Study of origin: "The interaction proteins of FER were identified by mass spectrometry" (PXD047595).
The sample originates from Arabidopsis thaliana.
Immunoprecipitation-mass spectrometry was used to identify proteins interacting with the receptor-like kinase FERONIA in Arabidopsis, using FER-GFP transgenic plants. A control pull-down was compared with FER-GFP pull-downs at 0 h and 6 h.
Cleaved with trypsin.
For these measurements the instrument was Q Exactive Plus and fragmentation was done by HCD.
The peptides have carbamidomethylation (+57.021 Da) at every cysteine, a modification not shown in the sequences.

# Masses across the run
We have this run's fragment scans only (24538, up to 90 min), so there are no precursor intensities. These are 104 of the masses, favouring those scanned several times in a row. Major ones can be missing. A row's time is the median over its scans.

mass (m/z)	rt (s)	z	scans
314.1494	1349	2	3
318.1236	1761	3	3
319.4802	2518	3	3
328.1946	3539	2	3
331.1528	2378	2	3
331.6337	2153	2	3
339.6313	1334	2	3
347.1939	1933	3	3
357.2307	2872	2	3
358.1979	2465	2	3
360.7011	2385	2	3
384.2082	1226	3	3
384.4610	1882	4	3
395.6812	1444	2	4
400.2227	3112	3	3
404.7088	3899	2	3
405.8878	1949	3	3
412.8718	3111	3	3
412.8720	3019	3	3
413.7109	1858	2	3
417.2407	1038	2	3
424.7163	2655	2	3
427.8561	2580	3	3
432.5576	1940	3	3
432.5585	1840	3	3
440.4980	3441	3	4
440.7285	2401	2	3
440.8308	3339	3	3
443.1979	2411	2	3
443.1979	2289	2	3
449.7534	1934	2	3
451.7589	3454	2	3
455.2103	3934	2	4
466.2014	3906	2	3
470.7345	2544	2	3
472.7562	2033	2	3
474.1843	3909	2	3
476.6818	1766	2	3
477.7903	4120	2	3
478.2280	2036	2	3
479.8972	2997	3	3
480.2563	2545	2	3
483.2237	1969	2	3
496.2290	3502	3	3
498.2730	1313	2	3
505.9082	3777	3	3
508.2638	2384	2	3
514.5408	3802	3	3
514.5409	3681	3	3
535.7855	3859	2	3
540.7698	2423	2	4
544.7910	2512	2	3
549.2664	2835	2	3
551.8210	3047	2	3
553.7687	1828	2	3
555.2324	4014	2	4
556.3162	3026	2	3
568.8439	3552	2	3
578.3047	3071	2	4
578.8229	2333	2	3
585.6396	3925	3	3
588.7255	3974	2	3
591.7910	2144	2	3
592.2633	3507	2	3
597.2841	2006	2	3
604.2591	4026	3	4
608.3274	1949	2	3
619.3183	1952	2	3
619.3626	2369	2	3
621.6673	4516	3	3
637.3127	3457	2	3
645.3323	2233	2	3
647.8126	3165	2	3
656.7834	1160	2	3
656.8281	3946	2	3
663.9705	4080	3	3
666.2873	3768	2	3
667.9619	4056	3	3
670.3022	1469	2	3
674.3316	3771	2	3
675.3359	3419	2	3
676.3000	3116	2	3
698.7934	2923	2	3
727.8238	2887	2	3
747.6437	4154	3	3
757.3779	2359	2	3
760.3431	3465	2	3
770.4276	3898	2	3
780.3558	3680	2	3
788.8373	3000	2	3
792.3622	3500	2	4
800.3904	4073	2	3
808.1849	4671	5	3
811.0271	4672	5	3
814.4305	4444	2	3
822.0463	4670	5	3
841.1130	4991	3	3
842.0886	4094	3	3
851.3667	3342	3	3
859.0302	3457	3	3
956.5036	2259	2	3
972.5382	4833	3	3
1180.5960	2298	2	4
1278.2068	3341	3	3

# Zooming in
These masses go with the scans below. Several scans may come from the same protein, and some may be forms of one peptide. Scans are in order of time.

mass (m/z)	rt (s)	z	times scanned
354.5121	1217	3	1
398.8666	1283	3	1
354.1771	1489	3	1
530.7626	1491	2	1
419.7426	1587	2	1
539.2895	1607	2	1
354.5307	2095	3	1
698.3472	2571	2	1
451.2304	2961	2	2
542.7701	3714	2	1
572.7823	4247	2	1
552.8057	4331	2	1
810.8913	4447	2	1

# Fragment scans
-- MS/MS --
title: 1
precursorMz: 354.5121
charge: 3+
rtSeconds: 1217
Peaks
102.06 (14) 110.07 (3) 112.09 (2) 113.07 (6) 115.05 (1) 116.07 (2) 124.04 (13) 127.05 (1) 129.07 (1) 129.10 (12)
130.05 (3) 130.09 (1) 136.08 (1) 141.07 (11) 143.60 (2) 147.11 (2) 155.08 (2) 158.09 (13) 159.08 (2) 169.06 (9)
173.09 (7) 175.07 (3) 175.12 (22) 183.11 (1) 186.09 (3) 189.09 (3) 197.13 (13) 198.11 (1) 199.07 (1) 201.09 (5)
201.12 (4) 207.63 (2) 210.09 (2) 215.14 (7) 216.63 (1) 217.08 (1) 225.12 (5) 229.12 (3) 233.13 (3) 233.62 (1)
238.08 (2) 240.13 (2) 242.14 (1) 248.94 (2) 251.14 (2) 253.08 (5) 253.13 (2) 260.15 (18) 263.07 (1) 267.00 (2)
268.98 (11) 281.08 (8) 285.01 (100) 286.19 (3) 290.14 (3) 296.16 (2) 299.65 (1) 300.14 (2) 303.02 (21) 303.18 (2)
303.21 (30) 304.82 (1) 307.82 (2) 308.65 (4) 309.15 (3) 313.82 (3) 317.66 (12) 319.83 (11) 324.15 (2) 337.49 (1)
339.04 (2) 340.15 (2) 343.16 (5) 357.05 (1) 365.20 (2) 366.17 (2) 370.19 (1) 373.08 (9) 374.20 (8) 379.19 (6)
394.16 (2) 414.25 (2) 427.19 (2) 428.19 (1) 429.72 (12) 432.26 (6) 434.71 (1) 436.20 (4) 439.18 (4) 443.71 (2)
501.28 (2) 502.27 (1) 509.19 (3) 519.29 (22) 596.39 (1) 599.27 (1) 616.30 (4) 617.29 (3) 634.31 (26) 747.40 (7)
Peak annotations: y1 +R = 175.12 | y2 +K = 303.21 | y3 +E = 432.26 | y3^2 = 216.63 | y4 +S = 519.29 | y4^2 = 260.15 | y5 +D = 634.31 | y5^2 = 317.66 | y6 +L = 747.40 | y6^2 = 374.20 | b2 +NA = 186.09 | y2-NH3 = 286.19 | y2-NH3^2 = 143.60 | y3-H2O = 414.25 | y3-H2O^2 = 207.63 | y4-H2O = 501.28 | y4-H2O^2 = 251.14 | y5-H2O = 616.30 | y5-NH3 = 617.29 | y5-H2O^2 = 308.65 | y6-H2O^2 = 365.20 | y7-H2O^2 = 429.72 | b2-NH3 = 169.06 | a2 = 158.09 | Imm-E = 102.06 | Imm-R-NH3 = 112.09
Likeliest peptide: NAELDSEKR
Certainty: secure, 99%
Runners-up: none
Protein: Chlorophyll a-b binding protein CP29.1, chloroplastic (LHCB4.1, Q07473) (or a close relative)

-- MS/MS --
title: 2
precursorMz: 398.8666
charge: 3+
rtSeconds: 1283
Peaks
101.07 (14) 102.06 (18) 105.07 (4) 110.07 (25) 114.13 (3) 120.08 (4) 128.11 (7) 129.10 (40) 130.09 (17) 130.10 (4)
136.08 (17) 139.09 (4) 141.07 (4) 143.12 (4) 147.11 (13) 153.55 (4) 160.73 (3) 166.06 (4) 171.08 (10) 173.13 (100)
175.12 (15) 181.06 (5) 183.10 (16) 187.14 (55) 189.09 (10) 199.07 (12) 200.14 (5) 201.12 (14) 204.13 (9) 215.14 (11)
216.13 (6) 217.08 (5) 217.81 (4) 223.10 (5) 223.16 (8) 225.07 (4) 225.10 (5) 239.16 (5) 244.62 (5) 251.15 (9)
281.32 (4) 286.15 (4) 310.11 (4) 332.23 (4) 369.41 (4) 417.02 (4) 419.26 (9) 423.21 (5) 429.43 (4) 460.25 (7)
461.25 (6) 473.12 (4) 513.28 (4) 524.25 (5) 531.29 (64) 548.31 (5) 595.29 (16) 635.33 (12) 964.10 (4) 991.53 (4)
Peak annotations: y1 +K = 147.11 | y2 +G = 204.13 | y3 +K = 332.23 | y4 +S = 419.26 | y5 +E = 548.31 | y6 +S = 635.33 | b2 +TL = 215.14 | y1-H2O = 129.10 | y1-NH3 = 130.09 | a2 = 187.14 | Imm-E = 102.06
Likeliest peptide: TLESESESKGK
Certainty: secure, 99%
Runners-up: none
Protein: Prolamin-like domain-containing protein (AN1_LOCUS24443, A0A654G7U9)

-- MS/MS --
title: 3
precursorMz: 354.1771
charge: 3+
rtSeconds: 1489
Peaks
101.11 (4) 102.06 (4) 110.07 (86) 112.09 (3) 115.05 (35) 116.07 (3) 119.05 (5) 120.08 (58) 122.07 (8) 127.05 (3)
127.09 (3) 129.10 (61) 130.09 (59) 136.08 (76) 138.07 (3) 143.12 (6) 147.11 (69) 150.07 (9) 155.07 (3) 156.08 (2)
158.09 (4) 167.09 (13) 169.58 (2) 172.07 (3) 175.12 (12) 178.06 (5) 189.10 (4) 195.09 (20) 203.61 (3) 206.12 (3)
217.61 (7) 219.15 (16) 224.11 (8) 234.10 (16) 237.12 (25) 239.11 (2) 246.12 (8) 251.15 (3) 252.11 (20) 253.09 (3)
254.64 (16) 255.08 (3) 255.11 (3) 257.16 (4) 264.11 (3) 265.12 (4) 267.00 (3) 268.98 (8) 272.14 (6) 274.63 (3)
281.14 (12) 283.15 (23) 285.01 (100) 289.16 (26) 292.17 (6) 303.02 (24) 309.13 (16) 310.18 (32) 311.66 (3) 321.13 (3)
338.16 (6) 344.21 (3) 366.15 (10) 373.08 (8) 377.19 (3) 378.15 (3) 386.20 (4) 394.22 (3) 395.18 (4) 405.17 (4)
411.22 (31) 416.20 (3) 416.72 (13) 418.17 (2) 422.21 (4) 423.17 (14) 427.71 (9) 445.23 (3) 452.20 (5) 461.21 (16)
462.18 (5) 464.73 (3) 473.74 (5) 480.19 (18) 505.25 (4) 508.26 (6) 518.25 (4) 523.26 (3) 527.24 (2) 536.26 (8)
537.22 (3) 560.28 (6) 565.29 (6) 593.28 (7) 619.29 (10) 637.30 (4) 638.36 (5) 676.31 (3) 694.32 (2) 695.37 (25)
Peak annotations: y1 +K = 147.11 | y2 +Y = 310.18 | y3 +T = 411.22 | y3^2 = 206.12 | y7 = 695.37 | y8^2 +H = 416.72 | y9^2 +G = 445.23 | y10^2 +G = 473.74 | b2 +GG = 115.05 | b3 +G = 172.07 | b5 +GH = 366.15 | b6 +G = 423.17 | b7 +G = 480.19 | b8 +G = 537.22 | y1-H2O = 129.10 | y1-NH3 = 130.09 | y2-H2O = 292.17 | y10-H2O^2 = 464.73 | b6-H2O = 405.17 | a5 = 338.16 | a6 = 395.18 | a7 = 452.20 | int GH-CO = 167.09 | int GH = 195.09 | int TY-CO = 237.12 | int GGH = 252.11 | int TY = 265.12 | int GGGH = 309.13 | Imm-K = 101.11 | Imm-H = 110.07 | Imm-Y = 136.08
Likeliest peptide: GGGGHGGGITYK
Certainty: secure, 99%
Runners-up: none
Protein: NADH dehydrogenase [ubiquinone] 1 beta subcomplex subunit 2 (At1g76200, Q8LDK3)

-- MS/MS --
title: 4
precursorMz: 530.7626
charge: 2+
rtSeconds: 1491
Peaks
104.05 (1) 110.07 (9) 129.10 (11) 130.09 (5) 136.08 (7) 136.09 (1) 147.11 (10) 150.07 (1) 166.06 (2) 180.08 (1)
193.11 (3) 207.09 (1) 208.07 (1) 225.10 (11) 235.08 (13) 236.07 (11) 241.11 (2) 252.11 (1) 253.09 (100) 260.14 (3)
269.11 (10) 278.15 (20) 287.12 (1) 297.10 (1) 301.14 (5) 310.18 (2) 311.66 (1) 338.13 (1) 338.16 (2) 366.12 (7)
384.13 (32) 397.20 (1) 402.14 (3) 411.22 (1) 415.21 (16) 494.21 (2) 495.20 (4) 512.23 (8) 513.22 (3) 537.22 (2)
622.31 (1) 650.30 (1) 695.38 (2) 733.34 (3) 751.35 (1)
Same neutral mass as scan 3, in a different charge state and at about the same time. Recurring here: scan 3's b8, y1, y2, y3 and y7.
Peak annotations: y1 +K = 147.11 | y2 +Y = 310.18 | y3 +T = 411.22 | y7 = 695.38 | b8 = 537.22 | b9 +I = 650.30 | b10 +T = 751.35 | y1-H2O = 129.10 | y1-NH3 = 130.09 | b10-H2O = 733.34 | a9 = 622.31 | Imm-H = 110.07 | Imm-Y = 136.08
Likeliest peptide: GGGGHGGGITYK
Certainty: probable, 90%
Runners-up: none
Protein: NADH dehydrogenase [ubiquinone] 1 beta subcomplex subunit 2 (At1g76200, Q8LDK3)

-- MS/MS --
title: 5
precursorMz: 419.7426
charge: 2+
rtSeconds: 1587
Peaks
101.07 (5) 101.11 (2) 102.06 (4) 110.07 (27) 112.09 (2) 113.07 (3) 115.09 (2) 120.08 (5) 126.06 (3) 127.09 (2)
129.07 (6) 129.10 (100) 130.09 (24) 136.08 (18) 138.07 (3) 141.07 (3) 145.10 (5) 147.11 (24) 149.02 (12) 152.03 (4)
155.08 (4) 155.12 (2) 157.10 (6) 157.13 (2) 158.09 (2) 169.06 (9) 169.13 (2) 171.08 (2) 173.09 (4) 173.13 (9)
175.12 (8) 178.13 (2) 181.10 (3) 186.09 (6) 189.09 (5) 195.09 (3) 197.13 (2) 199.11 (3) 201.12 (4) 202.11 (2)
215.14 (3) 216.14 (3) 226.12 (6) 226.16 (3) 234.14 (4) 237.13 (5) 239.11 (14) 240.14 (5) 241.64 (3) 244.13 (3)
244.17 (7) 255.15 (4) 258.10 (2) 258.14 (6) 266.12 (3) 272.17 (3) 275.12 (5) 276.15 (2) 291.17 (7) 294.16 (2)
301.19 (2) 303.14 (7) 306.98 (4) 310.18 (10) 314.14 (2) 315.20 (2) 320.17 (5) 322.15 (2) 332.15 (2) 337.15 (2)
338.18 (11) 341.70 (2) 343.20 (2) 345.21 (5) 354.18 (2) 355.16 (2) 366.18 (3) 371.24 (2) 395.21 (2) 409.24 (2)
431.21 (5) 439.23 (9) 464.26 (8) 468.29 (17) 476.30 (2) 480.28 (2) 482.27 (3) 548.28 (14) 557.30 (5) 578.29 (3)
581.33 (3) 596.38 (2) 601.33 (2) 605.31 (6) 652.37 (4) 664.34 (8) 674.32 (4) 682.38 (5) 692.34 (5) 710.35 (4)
Peak annotations: y1 +K = 147.11 | y2 +P = 244.17 | y3 +T = 345.21 | y4 +H = 482.27 | y4^2 = 241.64 | y5 +V = 581.33 | y6 +T = 682.38 | y6^2 = 341.70 | b2 +GV = 157.10 | b3 +T = 258.14 | y1-NH3 = 130.09 | y2-H2O = 226.16 | y4-H2O = 464.26 | b3-H2O = 240.14 | a2 = 129.10 | int TVH-H2O = 320.17 | int TVH = 338.18 | int TVHT = 439.23 | Imm-K = 101.11 | Imm-H = 110.07
Likeliest peptide: GVTVHTPK
Certainty: secure, 98%
Runners-up: none
Protein: NADH dehydrogenase [ubiquinone] 1 beta subcomplex subunit 2 (At1g76200, Q8LDK3)

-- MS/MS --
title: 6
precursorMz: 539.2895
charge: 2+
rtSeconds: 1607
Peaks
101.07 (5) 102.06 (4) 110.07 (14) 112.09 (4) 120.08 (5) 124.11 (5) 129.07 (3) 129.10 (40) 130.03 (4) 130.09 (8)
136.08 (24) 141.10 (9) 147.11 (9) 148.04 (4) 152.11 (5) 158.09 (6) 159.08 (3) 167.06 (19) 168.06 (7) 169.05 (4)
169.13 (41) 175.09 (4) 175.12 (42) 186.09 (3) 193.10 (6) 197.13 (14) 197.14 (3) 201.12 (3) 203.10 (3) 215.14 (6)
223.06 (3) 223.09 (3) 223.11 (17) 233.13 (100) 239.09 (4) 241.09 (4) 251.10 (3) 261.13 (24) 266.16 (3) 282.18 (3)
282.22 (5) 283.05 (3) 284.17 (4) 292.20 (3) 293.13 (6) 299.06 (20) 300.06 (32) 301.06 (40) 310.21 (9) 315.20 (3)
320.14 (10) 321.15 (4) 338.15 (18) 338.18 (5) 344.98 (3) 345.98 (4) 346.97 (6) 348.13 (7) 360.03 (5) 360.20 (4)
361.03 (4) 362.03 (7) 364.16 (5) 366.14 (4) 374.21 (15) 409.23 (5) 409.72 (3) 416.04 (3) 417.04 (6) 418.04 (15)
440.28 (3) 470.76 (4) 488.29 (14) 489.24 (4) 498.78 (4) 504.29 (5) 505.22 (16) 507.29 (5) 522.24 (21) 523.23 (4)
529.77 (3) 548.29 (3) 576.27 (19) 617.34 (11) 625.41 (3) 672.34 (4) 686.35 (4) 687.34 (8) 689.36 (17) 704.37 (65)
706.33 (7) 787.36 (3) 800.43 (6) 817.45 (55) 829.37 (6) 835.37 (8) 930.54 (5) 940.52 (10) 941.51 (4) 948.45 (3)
Peak annotations: y1 +K = 147.11 | y4 +ANR = 488.29 | y5 +E = 617.34 | y6 +S = 704.37 | y7 +I = 817.45 | y7^2 = 409.23 | y8 +I = 930.54 | b2 +M(+15.99)I = 261.13 | b3 +I = 374.21 | y1-H2O = 129.10 | y1-NH3 = 130.09 | y6-H2O = 686.35 | y6-NH3 = 687.34 | y7-NH3 = 800.43 | b2-CH4SO = 197.13 | b3-CH4SO = 310.21 | a2 = 233.13 | parent-CH4SO^2 = 507.29 | Imm-E = 102.06 | Imm-R-NH3 = 112.09
Likeliest peptide: M(+15.99)IISEANRK
Certainty: secure, 99%
Runners-up: none
Protein: Small ribosomal subunit protein eS10x (RPS10C, Q9LTF2)

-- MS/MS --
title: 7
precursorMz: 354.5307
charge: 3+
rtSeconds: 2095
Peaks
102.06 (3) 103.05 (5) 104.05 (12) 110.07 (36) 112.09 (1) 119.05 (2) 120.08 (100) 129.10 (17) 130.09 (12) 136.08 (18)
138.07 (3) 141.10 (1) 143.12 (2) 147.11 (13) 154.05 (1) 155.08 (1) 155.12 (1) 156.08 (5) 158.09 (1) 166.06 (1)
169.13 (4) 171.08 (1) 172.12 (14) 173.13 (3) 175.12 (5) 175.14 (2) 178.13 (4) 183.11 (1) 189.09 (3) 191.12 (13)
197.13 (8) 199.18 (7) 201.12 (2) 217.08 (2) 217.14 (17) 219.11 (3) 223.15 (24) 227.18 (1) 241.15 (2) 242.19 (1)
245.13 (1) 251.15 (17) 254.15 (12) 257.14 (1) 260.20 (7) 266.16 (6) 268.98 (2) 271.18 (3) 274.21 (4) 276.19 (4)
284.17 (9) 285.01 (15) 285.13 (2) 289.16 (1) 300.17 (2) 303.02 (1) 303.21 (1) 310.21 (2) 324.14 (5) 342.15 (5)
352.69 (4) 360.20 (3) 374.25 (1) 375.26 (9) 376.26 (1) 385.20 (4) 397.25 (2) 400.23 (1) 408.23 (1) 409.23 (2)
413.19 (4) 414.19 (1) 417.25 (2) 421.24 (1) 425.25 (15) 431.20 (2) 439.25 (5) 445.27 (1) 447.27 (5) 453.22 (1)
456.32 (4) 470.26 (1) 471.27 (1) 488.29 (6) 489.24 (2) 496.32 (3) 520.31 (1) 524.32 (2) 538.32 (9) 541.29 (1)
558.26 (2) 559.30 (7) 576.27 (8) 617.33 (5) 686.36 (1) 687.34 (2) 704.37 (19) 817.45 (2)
Relative to scan 6, this peptide measures about 15.99 Da lighter. Shared peaks include that scan's y1, y4, y5, y6, y7 and y7^2. Shifted by that mass: scan 6's b2 to 245.13.
Peak annotations: y1 +K = 147.11 | y2 +R = 303.21 | y3 +N = 417.25 | y4 +A = 488.29 | y5 +E = 617.33 | y6 +S = 704.37 | y6^2 = 352.69 | y7 +I = 817.45 | y7^2 = 409.23 | b2 +MI = 245.13 | y1-H2O = 129.10 | y1-NH3 = 130.09 | y3-NH3 = 400.23 | y5-H2O^2 = 300.17 | y6-H2O = 686.36 | y6-NH3 = 687.34 | a2 = 217.14 | Imm-E = 102.06 | Imm-M = 104.05 | Imm-R-NH3 = 112.09
Likeliest peptide: MIISEANRK
Certainty: secure, 99%
Runners-up: none
Protein: Small ribosomal subunit protein eS10x (RPS10C, Q9LTF2)

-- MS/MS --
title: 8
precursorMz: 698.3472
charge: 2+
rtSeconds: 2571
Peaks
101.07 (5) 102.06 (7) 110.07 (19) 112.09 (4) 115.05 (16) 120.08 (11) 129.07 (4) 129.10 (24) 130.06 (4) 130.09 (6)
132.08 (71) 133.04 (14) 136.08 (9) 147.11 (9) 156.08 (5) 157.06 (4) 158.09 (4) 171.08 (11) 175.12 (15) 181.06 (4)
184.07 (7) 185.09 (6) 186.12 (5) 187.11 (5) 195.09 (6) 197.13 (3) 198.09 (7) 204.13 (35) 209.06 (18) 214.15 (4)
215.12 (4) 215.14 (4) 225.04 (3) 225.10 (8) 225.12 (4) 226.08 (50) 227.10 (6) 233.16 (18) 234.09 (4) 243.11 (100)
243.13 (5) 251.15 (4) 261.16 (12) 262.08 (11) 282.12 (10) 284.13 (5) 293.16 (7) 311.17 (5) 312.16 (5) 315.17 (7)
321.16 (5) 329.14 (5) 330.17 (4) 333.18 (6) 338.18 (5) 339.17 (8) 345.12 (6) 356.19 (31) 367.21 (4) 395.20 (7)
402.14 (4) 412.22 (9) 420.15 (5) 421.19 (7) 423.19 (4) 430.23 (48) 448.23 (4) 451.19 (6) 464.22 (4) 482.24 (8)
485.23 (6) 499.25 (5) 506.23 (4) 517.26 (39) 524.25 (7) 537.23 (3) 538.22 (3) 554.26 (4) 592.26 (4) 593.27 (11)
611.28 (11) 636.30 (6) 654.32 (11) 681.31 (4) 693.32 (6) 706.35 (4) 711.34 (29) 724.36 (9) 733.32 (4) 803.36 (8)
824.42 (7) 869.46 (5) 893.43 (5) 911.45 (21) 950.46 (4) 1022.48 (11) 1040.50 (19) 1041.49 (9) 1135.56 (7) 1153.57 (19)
Peak annotations: y1 +K = 147.11 | y2 +G = 204.13 | y3 +E = 333.18 | y4 +P = 430.23 | y5 +S = 517.26 | y6 +H = 654.32 | y7 +G = 711.34 | y8 +I = 824.42 | y9 +S = 911.45 | y10 +E = 1040.50 | y11 +L = 1153.57 | b2 +NQ = 243.11 | b3 +L = 356.19 | b4 +E = 485.23 | y1-H2O = 129.10 | y1-NH3 = 130.09 | y2-H2O = 186.12 | y2-NH3 = 187.11 | y3-H2O = 315.17 | y4-H2O = 412.22 | y5-H2O = 499.25 | y6-H2O = 636.30 | y7-H2O = 693.32 | y10-H2O = 1022.48 | b2-H2O = 225.10 | b2-NH3 = 226.08 | b3-H2O = 338.18 | b3-NH3 = 339.17 | b5-H2O = 554.26 | b7-H2O = 724.36 | a2 = 215.12 | int SP = 185.09 | int GH = 195.09 | int LE-CO = 215.14 | int LE-H2O = 225.12 | int PE = 227.10 | int LE = 243.13 | int GHS = 282.12 | int PEG = 284.13 | int SIGH = 395.20 | Imm-Q = 101.07 | Imm-E = 102.06 | Imm-H = 110.07
Likeliest peptide: NQLESIGHSPEGK
Certainty: secure, 99%
Runners-up: none
Protein: Prolamin-like domain-containing protein (AN1_LOCUS24443, A0A654G7U9)

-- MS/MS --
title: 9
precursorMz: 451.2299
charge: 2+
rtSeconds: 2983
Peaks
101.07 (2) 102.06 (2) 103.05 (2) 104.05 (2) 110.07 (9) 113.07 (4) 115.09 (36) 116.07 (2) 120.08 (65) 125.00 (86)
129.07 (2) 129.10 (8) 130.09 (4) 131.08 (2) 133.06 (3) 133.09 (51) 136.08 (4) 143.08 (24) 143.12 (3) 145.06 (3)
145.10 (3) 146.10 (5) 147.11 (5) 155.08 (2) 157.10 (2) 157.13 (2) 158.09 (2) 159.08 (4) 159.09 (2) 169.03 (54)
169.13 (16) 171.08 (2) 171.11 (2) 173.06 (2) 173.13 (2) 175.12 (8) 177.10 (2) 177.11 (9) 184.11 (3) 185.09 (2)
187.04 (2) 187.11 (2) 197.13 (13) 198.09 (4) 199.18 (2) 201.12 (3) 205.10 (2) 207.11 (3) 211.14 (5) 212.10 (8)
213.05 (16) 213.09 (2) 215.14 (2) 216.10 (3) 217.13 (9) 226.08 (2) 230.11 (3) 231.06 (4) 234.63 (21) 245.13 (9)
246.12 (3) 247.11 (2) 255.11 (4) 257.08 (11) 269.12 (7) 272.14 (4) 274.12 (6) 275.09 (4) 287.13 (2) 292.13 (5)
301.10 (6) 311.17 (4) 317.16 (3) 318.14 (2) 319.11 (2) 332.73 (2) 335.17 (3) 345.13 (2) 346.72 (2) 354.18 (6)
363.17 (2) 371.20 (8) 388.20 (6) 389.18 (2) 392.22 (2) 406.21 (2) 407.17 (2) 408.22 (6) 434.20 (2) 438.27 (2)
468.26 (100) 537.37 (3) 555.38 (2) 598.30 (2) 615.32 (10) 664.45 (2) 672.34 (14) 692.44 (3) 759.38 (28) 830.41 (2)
Peak annotations: no ion series assigned
Likeliest peptide: not identified

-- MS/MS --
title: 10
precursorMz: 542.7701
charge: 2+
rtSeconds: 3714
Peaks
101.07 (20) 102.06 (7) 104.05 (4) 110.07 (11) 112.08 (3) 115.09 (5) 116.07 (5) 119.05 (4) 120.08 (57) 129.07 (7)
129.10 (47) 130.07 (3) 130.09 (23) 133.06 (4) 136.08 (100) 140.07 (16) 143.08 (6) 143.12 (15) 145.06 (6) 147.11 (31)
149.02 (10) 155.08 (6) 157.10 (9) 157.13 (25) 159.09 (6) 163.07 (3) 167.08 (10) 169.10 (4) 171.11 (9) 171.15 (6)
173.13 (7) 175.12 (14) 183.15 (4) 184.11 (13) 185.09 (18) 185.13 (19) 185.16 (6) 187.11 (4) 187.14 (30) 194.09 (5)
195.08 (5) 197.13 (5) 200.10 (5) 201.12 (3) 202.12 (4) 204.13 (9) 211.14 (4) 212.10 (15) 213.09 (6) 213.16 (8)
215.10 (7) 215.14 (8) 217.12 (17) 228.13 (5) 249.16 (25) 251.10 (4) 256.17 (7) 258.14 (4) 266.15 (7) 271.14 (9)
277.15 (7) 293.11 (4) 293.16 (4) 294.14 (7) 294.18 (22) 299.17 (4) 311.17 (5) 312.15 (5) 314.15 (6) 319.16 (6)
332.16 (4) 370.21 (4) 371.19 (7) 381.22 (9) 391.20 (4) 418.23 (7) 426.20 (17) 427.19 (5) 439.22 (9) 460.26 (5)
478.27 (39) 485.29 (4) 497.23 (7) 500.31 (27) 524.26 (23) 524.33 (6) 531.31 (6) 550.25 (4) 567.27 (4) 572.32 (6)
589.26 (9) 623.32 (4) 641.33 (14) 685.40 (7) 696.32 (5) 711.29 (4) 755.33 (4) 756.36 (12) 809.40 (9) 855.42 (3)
Peak annotations: y1 +K = 147.11 | y2 +F = 294.18 | y3 +S = 381.22 | y4 +P = 478.27 | y5 +Y = 641.33 | y6 +D = 756.36 | y7 +V = 855.42 | y1-H2O = 129.10 | y1-NH3 = 130.09 | y2-NH3 = 277.15 | y4-H2O = 460.26 | y5-H2O = 623.32 | b2-H2O = 212.10 | b2-NH3 = 213.09 | b3-H2O = 311.17 | b3-NH3 = 312.15 | b4-H2O = 426.20 | b5-H2O = 589.26 | a1 = 101.07 | a2 = 202.12 | int PSF-H2O = 314.15 | int PSF = 332.16 | Imm-F = 120.08 | Imm-Y = 136.08
Likeliest peptide: QTVDYPSFK
Certainty: secure, 99%
Runners-up: none
Protein: hypothetical protein (AT9943_LOCUS19623, A0A7G2FBV7) (or a close relative)

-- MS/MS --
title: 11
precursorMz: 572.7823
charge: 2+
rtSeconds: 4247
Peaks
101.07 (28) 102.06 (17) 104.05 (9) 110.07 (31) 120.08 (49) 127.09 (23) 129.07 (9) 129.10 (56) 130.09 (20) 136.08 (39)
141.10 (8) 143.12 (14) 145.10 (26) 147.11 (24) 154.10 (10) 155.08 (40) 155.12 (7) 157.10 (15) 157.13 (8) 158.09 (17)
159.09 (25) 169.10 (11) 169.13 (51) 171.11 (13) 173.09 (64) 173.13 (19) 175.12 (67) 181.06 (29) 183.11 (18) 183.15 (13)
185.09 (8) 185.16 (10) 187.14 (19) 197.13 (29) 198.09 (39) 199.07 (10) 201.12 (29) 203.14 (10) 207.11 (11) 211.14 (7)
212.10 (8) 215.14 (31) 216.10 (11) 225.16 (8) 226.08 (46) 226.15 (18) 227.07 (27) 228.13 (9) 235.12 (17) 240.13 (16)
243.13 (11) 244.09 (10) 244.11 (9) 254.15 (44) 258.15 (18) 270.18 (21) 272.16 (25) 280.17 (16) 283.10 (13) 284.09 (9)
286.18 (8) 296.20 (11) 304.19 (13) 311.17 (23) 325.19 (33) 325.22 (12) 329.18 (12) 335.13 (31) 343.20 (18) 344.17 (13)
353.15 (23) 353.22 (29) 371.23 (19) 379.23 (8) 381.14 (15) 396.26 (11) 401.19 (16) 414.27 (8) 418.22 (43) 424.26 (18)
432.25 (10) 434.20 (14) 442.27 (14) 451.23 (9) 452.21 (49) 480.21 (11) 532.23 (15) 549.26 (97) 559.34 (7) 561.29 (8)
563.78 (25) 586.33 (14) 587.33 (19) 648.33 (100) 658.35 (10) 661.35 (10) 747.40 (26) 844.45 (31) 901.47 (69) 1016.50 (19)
Peak annotations: y1 +R = 175.12 | y3 +GW = 418.22 | y4 +M = 549.26 | y5 +V = 648.33 | y6 +V = 747.40 | y7 +P = 844.45 | y8 +G = 901.47 | y9 +D = 1016.50 | b2 +QD = 244.09 | y1-NH3 = 158.09 | y2-NH3 = 344.17 | y3-NH3 = 401.19 | y4-NH3 = 532.23 | b2-H2O = 226.08 | b2-NH3 = 227.07 | b3-H2O = 283.10 | b3-NH3 = 284.09 | b4-NH3 = 381.14 | b5-NH3 = 480.21 | a1 = 101.07 | a2 = 216.10 | parent-H2O^2 = 563.78 | int GPV = 254.15 | int PVV = 296.20 | int GPVV = 353.22 | Imm-M = 104.05 | Imm-W = 159.09
Likeliest peptide: QDGPVVMGWR
Certainty: secure, 99%
Runners-up: none
Protein: NADH dehydrogenase [ubiquinone] 1 beta subcomplex subunit 2 (At1g76200, Q8LDK3)

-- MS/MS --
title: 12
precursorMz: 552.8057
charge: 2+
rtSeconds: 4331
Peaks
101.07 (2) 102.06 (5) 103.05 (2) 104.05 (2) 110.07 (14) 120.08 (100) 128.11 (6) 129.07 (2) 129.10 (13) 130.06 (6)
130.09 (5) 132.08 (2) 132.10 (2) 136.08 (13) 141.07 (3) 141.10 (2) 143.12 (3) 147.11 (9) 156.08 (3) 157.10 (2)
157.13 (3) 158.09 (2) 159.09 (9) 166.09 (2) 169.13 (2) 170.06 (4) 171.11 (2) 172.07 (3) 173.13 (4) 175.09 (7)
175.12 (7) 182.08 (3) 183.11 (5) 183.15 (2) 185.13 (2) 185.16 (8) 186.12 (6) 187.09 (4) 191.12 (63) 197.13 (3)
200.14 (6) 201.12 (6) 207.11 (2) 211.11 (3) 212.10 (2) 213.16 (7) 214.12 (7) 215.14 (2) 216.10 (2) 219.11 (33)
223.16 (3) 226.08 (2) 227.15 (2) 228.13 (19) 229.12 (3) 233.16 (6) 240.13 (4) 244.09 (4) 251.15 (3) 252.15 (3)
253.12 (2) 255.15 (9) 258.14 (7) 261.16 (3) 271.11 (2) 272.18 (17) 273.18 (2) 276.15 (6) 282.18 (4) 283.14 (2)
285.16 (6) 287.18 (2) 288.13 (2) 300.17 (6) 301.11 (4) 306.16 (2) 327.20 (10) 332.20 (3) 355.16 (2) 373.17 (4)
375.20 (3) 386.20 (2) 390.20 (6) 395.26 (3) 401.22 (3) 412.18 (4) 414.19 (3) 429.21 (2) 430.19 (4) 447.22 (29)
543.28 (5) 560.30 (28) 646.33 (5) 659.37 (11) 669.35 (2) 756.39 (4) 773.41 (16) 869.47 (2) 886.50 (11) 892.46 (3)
Peak annotations: y1 +K = 147.11 | y2 +E = 276.15 | y3 +N = 390.20 | y4 +G = 447.22 | y5 +L = 560.30 | y6 +V = 659.37 | y7 +N = 773.41 | y8 +L = 886.50 | b2 +AF = 219.11 | b3 +L = 332.20 | y1-H2O = 129.10 | y1-NH3 = 130.09 | y2-H2O = 258.14 | y3-NH3 = 373.17 | y4-NH3 = 430.19 | y5-NH3 = 543.28 | y7-NH3 = 756.39 | y8-NH3 = 869.47 | b4-NH3 = 429.21 | a2 = 191.12 | int LG-CO = 143.12 | int LG = 171.11 | int GN = 172.07 | int VL-CO = 185.16 | int NV-CO = 186.12 | int VL = 213.16 | int NV = 214.12 | int NE-CO = 216.10 | int NE-H2O = 226.08 | int LN = 228.13 | int FL-CO = 233.16 | int NE = 244.09 | int FL = 261.16 | int LGN = 285.16 | int GNE = 301.11 | int LNV = 327.20 | int FLN = 375.20 | int LGNE = 414.19 | Imm-E = 102.06 | Imm-F = 120.08
Likeliest peptide: AFLNVLGNEK
Certainty: secure, 99%
Runners-up: none
Protein: Chloroplast stem-loop binding protein of 41 kDa b, chloroplastic (CSP41B, Q9SA52)

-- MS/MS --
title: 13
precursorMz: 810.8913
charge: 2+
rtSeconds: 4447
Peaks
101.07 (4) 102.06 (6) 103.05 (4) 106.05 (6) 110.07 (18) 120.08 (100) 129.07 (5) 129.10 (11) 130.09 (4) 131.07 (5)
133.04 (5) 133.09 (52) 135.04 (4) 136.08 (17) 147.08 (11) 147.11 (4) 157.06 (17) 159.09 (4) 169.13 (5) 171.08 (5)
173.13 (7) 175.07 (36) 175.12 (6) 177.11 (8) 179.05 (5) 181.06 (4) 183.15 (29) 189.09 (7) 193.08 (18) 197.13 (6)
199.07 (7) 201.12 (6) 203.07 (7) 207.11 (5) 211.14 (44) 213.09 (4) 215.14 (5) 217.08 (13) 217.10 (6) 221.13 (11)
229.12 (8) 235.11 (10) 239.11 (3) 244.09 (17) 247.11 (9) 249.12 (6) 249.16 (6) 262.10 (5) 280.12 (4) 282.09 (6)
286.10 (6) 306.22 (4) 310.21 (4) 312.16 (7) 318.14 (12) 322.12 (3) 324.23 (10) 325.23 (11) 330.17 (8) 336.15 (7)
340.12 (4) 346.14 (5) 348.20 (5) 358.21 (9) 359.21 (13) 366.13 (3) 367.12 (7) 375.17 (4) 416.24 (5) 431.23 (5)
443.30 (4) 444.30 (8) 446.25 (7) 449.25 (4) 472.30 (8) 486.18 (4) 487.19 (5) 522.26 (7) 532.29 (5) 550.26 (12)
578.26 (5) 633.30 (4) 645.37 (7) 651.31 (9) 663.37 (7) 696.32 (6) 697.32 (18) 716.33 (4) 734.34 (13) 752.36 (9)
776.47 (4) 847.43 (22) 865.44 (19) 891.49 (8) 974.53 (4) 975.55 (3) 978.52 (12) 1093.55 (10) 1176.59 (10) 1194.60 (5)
Peak annotations: y1 +S = 106.05 | y2 +S = 193.08 | b2 +SD = 203.07 | b5 +PLH = 550.26 | b6 +T = 651.31 | b7 +T = 752.36 | b8 +I = 865.44 | b9 +I = 978.52 | b10 +D = 1093.55 | b11 +T = 1194.60 | y3-H2O = 262.10 | b6-H2O = 633.30 | b7-H2O = 734.34 | b8-H2O = 847.43 | b11-H2O = 1176.59 | a2 = 175.07 | a5 = 522.26 | int IDT-H2O = 312.16 | int TFS-H2O = 318.14 | int IDT = 330.17 | int TFS = 336.15 | int PLH = 348.20 | int PLHT = 449.25 | Imm-H = 110.07 | Imm-F = 120.08
Likeliest peptide: SDPLHTTIIDTFSSS
Certainty: secure, 99%
Runners-up: none
Protein: Chlorophyll a-b binding protein CP29.1, chloroplastic (LHCB4.1, Q07473) (or a close relative)

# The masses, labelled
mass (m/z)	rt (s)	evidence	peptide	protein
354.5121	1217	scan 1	NAELDSEKR	LHCB4.1 (or a close relative)
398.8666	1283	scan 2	TLESESESKGK	Prolamin-like domain-containing protein (A0A654G7U9)
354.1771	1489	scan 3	GGGGHGGGITYK	At1g76200
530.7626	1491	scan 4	GGGGHGGGITYK	At1g76200
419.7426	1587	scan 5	GVTVHTPK	At1g76200
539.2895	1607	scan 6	M(+15.99)IISEANRK	RPS10C
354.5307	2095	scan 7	MIISEANRK	RPS10C
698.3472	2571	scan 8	NQLESIGHSPEGK	Prolamin-like domain-containing protein (A0A654G7U9)
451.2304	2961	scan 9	no label	-
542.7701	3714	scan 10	QTVDYPSFK	hypothetical protein (A0A7G2FBV7) (or a close relative)
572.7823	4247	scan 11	QDGPVVMGWR	At1g76200
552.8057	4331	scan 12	AFLNVLGNEK	CSP41B
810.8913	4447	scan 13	SDPLHTTIIDTFSSS	LHCB4.1 (or a close relative)

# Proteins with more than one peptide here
- Scans 1 and 13: 2 peptides of Chlorophyll a-b binding protein CP29.1, chloroplastic (LHCB4.1, Q07473). These scans cover residues 207-215 and 276-290 of its 290 residues. Each could also come from a close relative.
- Scans 2 and 8: 2 peptides of Prolamin-like domain-containing protein (AN1_LOCUS24443, A0A654G7U9). These scans cover residues 158-168 and 203-215 of its 351 residues.
- Scans 3, 4, 5 and 11: 3 peptides of NADH dehydrogenase [ubiquinone] 1 beta subcomplex subunit 2 (At1g76200, Q8LDK3). These scans cover residues 2-21 and 45-54 of its 69 residues.